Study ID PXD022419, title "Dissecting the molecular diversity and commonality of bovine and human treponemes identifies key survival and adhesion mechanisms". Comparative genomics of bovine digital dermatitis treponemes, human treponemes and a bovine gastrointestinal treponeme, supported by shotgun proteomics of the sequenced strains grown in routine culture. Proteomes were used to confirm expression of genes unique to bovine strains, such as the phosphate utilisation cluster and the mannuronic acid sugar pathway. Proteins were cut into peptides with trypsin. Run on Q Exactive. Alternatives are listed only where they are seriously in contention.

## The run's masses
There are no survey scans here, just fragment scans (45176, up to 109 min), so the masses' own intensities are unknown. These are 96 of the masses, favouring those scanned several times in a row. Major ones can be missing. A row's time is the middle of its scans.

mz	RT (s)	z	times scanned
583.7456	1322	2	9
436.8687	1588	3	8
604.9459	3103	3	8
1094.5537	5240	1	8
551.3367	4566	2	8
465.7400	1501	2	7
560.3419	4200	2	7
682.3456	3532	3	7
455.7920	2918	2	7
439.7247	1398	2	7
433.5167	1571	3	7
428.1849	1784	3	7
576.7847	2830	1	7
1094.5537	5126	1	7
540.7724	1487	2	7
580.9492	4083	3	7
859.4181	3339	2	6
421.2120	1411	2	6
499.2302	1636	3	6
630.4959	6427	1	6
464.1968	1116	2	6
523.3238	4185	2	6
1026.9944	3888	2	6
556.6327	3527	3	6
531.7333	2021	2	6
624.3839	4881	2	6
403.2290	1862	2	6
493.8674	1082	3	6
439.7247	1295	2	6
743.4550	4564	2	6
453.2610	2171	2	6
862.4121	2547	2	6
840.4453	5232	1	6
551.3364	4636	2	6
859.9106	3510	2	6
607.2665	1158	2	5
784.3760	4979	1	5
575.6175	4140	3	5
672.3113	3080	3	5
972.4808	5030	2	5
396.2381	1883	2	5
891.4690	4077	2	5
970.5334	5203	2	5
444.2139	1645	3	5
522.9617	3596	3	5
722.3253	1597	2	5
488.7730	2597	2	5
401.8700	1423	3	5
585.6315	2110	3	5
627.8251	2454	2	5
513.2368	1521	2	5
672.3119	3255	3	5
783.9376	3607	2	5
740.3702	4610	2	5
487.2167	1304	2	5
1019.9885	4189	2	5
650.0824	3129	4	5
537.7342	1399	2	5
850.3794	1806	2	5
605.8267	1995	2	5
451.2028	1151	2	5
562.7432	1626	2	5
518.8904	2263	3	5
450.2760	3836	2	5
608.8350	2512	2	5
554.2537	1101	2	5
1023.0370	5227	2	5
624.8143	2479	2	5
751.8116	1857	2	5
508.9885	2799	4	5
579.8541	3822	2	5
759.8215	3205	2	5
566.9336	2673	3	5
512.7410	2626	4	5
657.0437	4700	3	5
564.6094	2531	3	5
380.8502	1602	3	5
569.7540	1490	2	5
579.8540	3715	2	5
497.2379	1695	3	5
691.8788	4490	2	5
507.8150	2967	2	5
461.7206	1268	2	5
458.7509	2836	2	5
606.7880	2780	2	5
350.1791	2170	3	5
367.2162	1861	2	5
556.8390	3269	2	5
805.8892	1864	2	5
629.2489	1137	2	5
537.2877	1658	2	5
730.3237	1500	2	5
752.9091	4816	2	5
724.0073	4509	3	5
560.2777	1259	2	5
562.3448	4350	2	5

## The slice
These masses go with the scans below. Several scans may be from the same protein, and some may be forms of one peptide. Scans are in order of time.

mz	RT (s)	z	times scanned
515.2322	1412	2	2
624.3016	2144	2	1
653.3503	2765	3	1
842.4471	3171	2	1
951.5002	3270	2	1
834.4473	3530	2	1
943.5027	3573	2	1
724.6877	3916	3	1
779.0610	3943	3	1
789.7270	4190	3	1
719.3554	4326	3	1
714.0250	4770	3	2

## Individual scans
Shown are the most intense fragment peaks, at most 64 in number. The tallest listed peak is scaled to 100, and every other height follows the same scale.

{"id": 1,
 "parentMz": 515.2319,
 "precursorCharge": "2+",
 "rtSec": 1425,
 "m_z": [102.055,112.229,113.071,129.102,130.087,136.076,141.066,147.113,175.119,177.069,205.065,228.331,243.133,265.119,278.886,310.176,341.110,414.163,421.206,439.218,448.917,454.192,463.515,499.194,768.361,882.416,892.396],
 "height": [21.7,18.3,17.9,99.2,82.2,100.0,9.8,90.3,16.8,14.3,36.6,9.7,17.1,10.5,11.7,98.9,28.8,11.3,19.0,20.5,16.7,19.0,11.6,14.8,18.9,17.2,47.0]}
Best hit: M[Oxidation]GGSELEYK - 99%
Source protein: Pyruvate, phosphate dikinase (TPE_0041, S6A7R4, Treponema pedis)
Ion assignments: immonium Y = 136.076, y1-H2O = 129.102, y2 = 310.176, y1 = 147.113, y1-NH3 = 130.087, b2 = 205.065, immonium E = 102.055, y3 = 439.218, y3-H2O = 421.206, y8 = 882.416, internal-EL = 243.133, a2 = 177.069, b5-CH4SO = 414.163, b2-CH4SO = 141.066

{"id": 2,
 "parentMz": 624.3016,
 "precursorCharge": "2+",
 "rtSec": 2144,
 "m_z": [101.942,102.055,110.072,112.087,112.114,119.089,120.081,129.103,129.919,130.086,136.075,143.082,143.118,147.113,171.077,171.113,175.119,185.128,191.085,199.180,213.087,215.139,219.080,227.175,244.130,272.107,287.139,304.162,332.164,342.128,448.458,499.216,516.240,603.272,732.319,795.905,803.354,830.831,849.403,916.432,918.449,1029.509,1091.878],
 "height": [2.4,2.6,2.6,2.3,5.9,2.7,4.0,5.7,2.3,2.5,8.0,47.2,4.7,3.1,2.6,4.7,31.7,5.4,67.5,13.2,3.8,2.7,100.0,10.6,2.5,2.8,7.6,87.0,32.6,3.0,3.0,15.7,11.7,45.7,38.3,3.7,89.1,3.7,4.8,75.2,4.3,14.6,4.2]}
Best hit: SMILAESPDER - 99%
Source protein: Pyruvate, phosphate dikinase (TPE_0041, S6A7R4, Treponema pedis)
Ion assignments: b2 = 219.080, y7 = 803.354, y2 = 304.162, y8 = 916.432, a2 = 191.085, y5 = 603.272, y6 = 732.319, b3 = 332.164, y1 = 175.119, y4-NH3 = 499.216, y9 = 1029.509, internal-IL-CO = 199.180, y4 = 516.240, internal-IL = 227.175, y2-NH3 = 287.139, internal-LA = 185.128, internal-PD = 213.087, internal-PDE = 342.128, immonium E = 102.055, immonium R-NH3 = 112.087

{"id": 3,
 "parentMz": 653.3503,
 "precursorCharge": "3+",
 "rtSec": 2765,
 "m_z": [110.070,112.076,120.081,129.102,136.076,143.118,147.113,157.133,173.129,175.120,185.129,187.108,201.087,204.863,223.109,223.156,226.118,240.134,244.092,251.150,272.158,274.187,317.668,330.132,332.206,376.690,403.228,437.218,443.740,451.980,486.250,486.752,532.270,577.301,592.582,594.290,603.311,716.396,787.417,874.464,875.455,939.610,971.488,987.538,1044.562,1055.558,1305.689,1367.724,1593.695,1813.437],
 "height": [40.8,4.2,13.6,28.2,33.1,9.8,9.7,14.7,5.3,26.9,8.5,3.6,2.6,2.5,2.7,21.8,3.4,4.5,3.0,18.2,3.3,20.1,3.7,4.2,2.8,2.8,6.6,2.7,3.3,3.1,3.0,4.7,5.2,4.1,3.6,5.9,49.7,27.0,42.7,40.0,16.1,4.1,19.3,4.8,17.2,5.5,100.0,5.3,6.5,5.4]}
Best hit: KIEGHSYVGISAIAEEVR - 99%
Source protein: Pyruvate, phosphate dikinase (TPE_0041, S6A7R4, Treponema pedis)
Ion assignments: y5 = 603.311, y7 = 787.417, immonium H = 110.070, y8 = 874.464, immonium Y = 136.076, y6 = 716.396, y1 = 175.120, y2 = 274.187, b9 = 971.488, y10 = 1044.562, internal-AI-CO = 157.133, internal-AI = 185.129, y3 = 403.228, y4 = 532.270, y9 = 987.538, b11-H2O^2 = 577.301, b6-H2O^2 = 317.668, internal-ISA = 272.158, b9^2 = 486.250, internal-AE = 201.087

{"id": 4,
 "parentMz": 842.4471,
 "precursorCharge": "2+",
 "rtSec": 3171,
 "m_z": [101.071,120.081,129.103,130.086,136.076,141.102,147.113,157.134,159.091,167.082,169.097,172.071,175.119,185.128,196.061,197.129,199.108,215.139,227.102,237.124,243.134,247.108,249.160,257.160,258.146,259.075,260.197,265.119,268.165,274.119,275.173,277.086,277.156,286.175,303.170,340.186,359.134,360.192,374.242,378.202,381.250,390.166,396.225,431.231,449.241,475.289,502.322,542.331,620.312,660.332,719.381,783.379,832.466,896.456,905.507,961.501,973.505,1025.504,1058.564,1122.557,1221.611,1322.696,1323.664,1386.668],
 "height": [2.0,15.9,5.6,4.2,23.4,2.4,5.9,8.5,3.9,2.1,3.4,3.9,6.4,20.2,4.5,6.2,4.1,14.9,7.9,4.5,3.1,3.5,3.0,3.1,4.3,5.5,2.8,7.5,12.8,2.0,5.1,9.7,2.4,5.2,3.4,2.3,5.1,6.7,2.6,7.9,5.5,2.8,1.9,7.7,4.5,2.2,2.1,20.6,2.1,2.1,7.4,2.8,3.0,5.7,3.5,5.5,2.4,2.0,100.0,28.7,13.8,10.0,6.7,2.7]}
Best hit: IAITYPEIYAM[Oxidation]QVR - 99%
Source protein: Pyruvate, phosphate dikinase (TPE_0041, S6A7R4, Treponema pedis)
Ion assignments: y9-CH4SO = 1058.564, y9 = 1122.557, immonium Y = 136.076, b2 = 185.128, internal-AIT-H2O = 268.165, a2 = 157.134, internal-ITY = 378.202, y6-CH4SO = 719.381, internal-ITY-H2O = 360.192, y1 = 175.119, y7 = 896.456, y8-CH4SO = 961.501, b4-H2O = 381.250, internal-AIT = 286.175, internal-AITY = 449.241, y2-NH3 = 257.160, y7-CH4SO = 832.466, internal-YPE = 390.166, y6 = 783.379, y11 = 1386.668, internal-PEI = 340.186, y5 = 620.312, immonium Q = 101.071, y8 = 1025.504

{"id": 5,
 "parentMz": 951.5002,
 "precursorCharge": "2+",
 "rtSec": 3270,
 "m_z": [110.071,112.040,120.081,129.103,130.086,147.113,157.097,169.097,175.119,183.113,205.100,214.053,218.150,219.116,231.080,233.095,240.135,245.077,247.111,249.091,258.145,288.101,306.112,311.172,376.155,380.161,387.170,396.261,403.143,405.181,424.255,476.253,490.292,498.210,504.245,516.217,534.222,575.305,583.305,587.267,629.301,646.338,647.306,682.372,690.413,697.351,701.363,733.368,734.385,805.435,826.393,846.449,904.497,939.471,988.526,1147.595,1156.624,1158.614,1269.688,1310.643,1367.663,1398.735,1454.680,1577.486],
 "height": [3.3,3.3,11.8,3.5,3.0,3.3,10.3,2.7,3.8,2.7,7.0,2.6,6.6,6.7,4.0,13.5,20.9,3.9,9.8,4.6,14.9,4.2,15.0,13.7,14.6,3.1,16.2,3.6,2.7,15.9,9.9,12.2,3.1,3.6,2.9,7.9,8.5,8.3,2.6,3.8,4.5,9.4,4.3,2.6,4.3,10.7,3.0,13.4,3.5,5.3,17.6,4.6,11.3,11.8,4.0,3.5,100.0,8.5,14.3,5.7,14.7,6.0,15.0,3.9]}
Best hit: VGTM[Oxidation]VELPAAALSADEIAK - 99%
Source protein: Pyruvate, phosphate dikinase (TPE_0041, S6A7R4, Treponema pedis)
Ion assignments: y12 = 1156.624, b3-H2O = 240.135, b4-H2O = 387.170, b4 = 405.181, internal-GTM[Oxidation] = 306.112, b3 = 258.145, internal-M[Oxidation]VE = 376.155, y13 = 1269.688, internal-PAAA = 311.172, y7 = 733.368, a5 = 476.253, b2 = 157.097, internal-PAAAL = 424.255, internal-M[Oxidation]V = 247.111, y6 = 646.338, y5 = 575.305, internal-M[Oxidation]V-CO = 219.116, y2 = 218.150, y14 = 1398.735, y8 = 846.449, internal-TM[Oxidation] = 249.091, internal-GTM[Oxidation]-H2O = 288.101, y10 = 988.526, internal-TM[Oxidation]-H2O = 231.080, internal-DE = 245.077, a2 = 129.103, y1 = 147.113, y1-NH3 = 130.086, b5 = 504.245, internal-PA = 169.097, internal-SADE = 403.143, b7-CH4SO = 682.372

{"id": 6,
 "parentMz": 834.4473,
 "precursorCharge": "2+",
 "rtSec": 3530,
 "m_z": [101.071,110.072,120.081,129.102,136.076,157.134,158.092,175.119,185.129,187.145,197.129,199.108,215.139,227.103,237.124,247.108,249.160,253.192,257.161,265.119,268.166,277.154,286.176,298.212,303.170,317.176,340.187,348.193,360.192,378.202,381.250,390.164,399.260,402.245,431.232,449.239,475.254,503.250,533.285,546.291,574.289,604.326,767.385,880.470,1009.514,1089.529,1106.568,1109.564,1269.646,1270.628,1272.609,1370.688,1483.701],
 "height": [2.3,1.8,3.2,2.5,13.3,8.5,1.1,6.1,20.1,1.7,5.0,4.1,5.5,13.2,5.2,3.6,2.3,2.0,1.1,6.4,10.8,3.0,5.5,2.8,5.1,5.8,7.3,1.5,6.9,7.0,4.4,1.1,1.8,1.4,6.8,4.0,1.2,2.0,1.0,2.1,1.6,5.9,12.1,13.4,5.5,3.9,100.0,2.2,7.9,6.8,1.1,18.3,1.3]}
Compared with scan 4, the neutral mass is about 16.00 Da lighter. Recurring here: that scan's b2 and y1. Moved by the same mass: that scan's y5 to 604.326, y6 to 767.385, y7 to 880.470, y8 to 1009.514, y9 to 1106.568.
Best hit: IAITYPEIYAMQVR - 99%
Source protein: Pyruvate, phosphate dikinase (TPE_0041, S6A7R4, Treponema pedis)
Ion assignments: y9 = 1106.568, b2 = 185.129, y11 = 1370.688, y7 = 880.470, immonium Y = 136.076, internal-PE = 227.103, y6 = 767.385, internal-AIT-H2O = 268.166, a2 = 157.134, y10 = 1269.646, internal-PEI = 340.187, internal-ITY = 378.202, internal-ITY-H2O = 360.192, internal-TY = 265.119, y1 = 175.119, y5 = 604.326, y8 = 1009.514, internal-IT = 215.139, internal-AIT = 286.176, internal-TY-CO = 237.124, internal-IT-H2O = 197.129, b4-H2O = 381.250, internal-PE-CO = 199.108, internal-AITY = 449.239, y9-NH3 = 1089.529, internal-TY-H2O = 247.108, internal-IY = 277.154, b3 = 298.212, immonium Q = 101.071, internal-IY-CO = 249.160, internal-YPEI = 503.250, b4 = 399.260, internal-IT-CO = 187.145, internal-PEIYA = 574.289, internal-IYA = 348.193, y3 = 402.245, internal-ITYP = 475.254, y1-NH3 = 158.092, internal-YPE = 390.164, y2-NH3 = 257.161, y4 = 533.285

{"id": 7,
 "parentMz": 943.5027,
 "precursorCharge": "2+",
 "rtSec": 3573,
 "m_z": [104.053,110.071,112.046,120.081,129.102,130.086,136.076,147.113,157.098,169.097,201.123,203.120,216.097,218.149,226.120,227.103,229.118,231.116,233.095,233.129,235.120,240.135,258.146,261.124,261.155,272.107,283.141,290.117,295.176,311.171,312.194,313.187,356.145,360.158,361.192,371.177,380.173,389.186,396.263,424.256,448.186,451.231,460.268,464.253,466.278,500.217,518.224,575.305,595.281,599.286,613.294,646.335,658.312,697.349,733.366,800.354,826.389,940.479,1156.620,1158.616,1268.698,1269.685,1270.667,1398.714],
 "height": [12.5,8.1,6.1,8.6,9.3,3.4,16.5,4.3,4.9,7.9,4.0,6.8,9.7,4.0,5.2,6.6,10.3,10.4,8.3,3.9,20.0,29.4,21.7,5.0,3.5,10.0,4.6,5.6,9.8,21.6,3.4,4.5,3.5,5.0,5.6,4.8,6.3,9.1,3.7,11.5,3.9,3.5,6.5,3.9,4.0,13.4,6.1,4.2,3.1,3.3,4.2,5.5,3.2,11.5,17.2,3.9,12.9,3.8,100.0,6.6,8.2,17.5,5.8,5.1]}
Compared with scan 5, this peptide measures about 15.99 Da lighter. Shared peaks include scan 5's b3, y1, y2, y5, y6, y7, y12 and y13. Shifted by that mass: that scan's b4 to 389.186.
Best hit: VGTMVELPAAALSADEIAK - 98%
Source protein: Pyruvate, phosphate dikinase (TPE_0041, S6A7R4, Treponema pedis)
Ion assignments: y12 = 1156.620, b3-H2O = 240.135, b3 = 258.146, internal-PAAA = 311.171, y13 = 1269.685, y7 = 733.366, immonium M = 104.053, internal-PAAAL = 424.256, internal-MV = 231.116, internal-VE = 229.118, internal-GTM-H2O = 272.107, a2 = 129.102, b4 = 389.186, internal-TM = 233.095, internal-PA = 169.097, internal-MV-CO = 203.120, y4 = 460.268, internal-GTM = 290.117, a4 = 361.192, y6 = 646.335, internal-MVE = 360.158, b2 = 157.098, b4-H2O = 371.177, y1 = 147.113, y5 = 575.305, y2 = 218.149, y2-NH3 = 201.123, y1-NH3 = 130.086, b6-H2O = 599.286

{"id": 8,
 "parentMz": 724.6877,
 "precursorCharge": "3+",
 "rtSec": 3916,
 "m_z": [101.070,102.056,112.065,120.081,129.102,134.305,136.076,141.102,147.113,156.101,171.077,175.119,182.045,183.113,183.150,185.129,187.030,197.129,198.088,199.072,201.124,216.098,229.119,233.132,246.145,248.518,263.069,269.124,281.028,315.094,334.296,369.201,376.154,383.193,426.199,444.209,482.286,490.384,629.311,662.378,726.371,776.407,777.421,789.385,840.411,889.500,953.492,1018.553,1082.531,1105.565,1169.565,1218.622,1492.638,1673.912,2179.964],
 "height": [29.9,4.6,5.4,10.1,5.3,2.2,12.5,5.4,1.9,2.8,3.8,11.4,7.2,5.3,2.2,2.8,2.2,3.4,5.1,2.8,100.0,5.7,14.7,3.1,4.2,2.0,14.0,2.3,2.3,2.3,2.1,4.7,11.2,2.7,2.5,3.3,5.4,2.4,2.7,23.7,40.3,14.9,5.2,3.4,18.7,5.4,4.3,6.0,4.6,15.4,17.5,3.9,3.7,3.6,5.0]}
Best hit: DLQSAIDM[Oxidation]LSEINPM[Oxidation]LGHR - 99%
Source protein: Pyruvate, phosphate dikinase (TPE_0041, S6A7R4, Treponema pedis)
Ion assignments: a2 = 201.124, y6 = 726.371, immonium Q = 101.070, y6-CH4SO = 662.378, y7 = 840.411, y10 = 1169.565, b2 = 229.119, internal-DM[Oxidation] = 263.069, y1 = 175.119, internal-IDM[Oxidation] = 376.154, internal-QS = 216.098, y4 = 482.286, y8-CH4SO = 889.500, internal-QS-H2O = 198.088, y3 = 369.201, immonium E = 102.056, y9 = 1082.531, y8 = 953.492, b4 = 444.209, y4-NH3^2 = 233.132, internal-AI = 185.129, y5 = 629.311, b4-H2O = 426.199

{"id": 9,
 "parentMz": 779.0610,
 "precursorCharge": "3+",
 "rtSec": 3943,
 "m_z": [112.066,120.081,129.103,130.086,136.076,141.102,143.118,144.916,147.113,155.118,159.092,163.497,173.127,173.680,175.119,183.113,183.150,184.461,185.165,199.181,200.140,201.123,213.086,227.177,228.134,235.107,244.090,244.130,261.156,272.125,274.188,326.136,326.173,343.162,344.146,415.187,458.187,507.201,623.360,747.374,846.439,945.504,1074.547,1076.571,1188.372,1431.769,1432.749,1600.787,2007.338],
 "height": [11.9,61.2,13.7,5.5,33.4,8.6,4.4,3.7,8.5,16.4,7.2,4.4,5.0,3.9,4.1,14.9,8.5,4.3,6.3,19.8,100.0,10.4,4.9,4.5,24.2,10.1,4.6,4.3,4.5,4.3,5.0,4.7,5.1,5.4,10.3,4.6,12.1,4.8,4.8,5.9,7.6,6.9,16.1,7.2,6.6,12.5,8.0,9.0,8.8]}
Best hit: no peptide assigned

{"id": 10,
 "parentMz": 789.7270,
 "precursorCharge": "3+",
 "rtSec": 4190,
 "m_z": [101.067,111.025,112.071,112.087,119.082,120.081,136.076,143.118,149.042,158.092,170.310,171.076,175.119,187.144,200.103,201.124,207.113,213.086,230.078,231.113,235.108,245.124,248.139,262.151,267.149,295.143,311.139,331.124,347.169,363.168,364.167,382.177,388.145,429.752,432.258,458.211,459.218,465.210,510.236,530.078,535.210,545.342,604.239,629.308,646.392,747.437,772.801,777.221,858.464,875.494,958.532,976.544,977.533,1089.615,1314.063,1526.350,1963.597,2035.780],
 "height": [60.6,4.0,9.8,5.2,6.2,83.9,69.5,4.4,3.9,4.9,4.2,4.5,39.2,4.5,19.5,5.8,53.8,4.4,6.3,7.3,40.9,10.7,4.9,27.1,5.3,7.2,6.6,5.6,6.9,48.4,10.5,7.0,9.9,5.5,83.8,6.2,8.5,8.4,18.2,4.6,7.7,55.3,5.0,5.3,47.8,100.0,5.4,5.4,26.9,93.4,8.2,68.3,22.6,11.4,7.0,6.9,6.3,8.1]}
Best hit: YAQFFSFGTNDLTQTTLGLSR - 99%
Source protein: Pyruvate, phosphate dikinase (TPE_0041, S6A7R4, Treponema pedis)
Ion assignments: y7 = 747.437, y8 = 875.494, immonium F = 120.081, y4 = 432.258, immonium Y = 136.076, y9 = 976.544, y5 = 545.342, a2 = 207.113, b3 = 363.168, y6 = 646.392, b2 = 235.108, y1 = 175.119, y2 = 262.151, y8-NH3 = 858.464, internal-AQ = 200.103, b4 = 510.236, y2-NH3 = 245.124, internal-FFS-H2O = 364.167, internal-GTND = 388.145, y9-H2O = 958.532, internal-FF = 295.143, internal-FFS = 382.177, internal-AQF = 347.169, internal-ND = 230.078, internal-LS = 201.124, internal-TND = 331.124, internal-FF-CO = 267.149, immonium R-NH3 = 112.087, y1-NH3 = 158.092

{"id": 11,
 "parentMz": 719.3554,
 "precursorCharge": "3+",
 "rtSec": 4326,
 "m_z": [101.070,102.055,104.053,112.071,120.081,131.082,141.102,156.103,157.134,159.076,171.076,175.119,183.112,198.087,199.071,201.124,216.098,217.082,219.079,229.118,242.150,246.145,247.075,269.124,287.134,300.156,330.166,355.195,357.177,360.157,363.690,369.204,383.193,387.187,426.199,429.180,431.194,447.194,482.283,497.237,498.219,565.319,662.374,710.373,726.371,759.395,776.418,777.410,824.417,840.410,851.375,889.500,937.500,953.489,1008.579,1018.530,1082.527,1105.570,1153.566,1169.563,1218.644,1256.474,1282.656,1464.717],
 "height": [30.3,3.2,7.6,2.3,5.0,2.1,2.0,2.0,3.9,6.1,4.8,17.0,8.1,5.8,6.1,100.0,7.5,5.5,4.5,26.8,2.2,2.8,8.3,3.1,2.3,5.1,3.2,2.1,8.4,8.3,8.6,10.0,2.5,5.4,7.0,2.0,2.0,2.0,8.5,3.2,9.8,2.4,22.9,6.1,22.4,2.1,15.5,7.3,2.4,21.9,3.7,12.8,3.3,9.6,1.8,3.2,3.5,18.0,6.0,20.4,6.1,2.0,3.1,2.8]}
Against scan 8, this peptide measures about 16.00 Da lighter. Recurring here: scan 8's y1, y3, y4, y6, y7, y8, y9 and y10.
Best hit: DLQSAIDMLSEINPM[Oxidation]LGHR - 99%
Source protein: Pyruvate, phosphate dikinase (TPE_0041, S6A7R4, Treponema pedis)
Ion assignments: a2 = 201.124, immonium Q = 101.070, b2 = 229.118, y6-CH4SO = 662.374, y6 = 726.371, y7 = 840.410, y10 = 1169.563, y10-CH4SO = 1105.570, y1 = 175.119, y7-CH4SO = 776.418, y8-CH4SO = 889.500, y3 = 369.204, b5-NH3 = 498.219, y8 = 953.489, y6^2 = 363.690, y4 = 482.283, b3 = 357.177, internal-IDM = 360.157, internal-DM = 247.075, immonium M = 104.053, internal-QS = 216.098, b4-H2O = 426.199, internal-SE-H2O = 199.071, internal-SA = 159.076, internal-QS-H2O = 198.087, internal-SE = 217.082, internal-SAID = 387.187, internal-AID = 300.156, internal-DM-CO = 219.079, y9 = 1082.527, internal-LSE = 330.166, immonium E = 102.055, b5-H2O = 497.237, internal-QSA-H2O = 269.124, y11 = 1282.656, y13-CH4SO = 1464.717, y5-CH4SO = 565.319, internal-QSA = 287.134, internal-LQ = 242.150, internal-SA-CO = 131.082, internal-AIDM = 431.194

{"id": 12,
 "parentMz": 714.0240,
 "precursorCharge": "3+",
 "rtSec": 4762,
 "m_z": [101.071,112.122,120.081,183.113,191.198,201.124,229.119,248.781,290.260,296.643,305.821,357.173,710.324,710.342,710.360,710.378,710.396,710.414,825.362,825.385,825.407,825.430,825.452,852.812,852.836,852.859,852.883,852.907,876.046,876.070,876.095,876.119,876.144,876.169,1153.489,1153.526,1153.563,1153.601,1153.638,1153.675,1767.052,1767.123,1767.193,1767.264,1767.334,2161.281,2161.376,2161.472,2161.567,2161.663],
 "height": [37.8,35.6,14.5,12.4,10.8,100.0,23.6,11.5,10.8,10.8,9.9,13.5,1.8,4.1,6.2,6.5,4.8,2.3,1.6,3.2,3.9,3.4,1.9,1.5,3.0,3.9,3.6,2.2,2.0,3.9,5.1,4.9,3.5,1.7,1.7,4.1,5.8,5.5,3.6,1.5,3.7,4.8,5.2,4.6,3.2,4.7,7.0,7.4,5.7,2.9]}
Compared with scan 11, the neutral mass is about 15.99 Da lighter. Recurring here: that scan's b2 and b3. Moved by the same mass: that scan's y6 to 710.378, y10 to 1153.563.
Best hit: DLQSAIDMLSEINPMLGHR - 60% or anything else - 40%
Source protein: Pyruvate, phosphate dikinase (TPE_0041, S6A7R4, Treponema pedis), if the peptide is right
Ion assignments: a2 = 201.124, immonium Q = 101.071, b2 = 229.119, b3 = 357.173, y6 = 710.378, y10 = 1153.563

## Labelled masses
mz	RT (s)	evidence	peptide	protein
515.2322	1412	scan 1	M[Oxidation]GGSELEYK	Pyruvate, phosphate dikinase (S6A7R4)
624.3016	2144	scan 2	SMILAESPDER	Pyruvate, phosphate dikinase (S6A7R4)
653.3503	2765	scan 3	KIEGHSYVGISAIAEEVR	Pyruvate, phosphate dikinase (S6A7R4)
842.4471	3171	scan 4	IAITYPEIYAM[Oxidation]QVR	Pyruvate, phosphate dikinase (S6A7R4)
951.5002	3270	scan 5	VGTM[Oxidation]VELPAAALSADEIAK	Pyruvate, phosphate dikinase (S6A7R4)
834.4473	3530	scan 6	IAITYPEIYAMQVR	Pyruvate, phosphate dikinase (S6A7R4)
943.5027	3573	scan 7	VGTMVELPAAALSADEIAK	Pyruvate, phosphate dikinase (S6A7R4)
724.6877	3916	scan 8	DLQSAIDM[Oxidation]LSEINPM[Oxidation]LGHR	Pyruvate, phosphate dikinase (S6A7R4)
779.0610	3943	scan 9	unknown	-
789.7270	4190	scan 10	YAQFFSFGTNDLTQTTLGLSR	Pyruvate, phosphate dikinase (S6A7R4)
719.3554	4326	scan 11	DLQSAIDMLSEINPM[Oxidation]LGHR	Pyruvate, phosphate dikinase (S6A7R4)
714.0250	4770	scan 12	DLQSAIDMLSEINPMLGHR (uncertain)	Pyruvate, phosphate dikinase (S6A7R4), if the peptide is right

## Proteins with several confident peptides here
- Scans 1, 2, 3, 4, 5, 6, 7, 8, 10 and 11: 7 peptides of Pyruvate, phosphate dikinase (TPE_0041, S6A7R4, Treponema pedis). These scans cover residues 566-576, 641-659, 663-676, 715-732 and 735-783 of its 976 residues. Scan 12 may belong here too.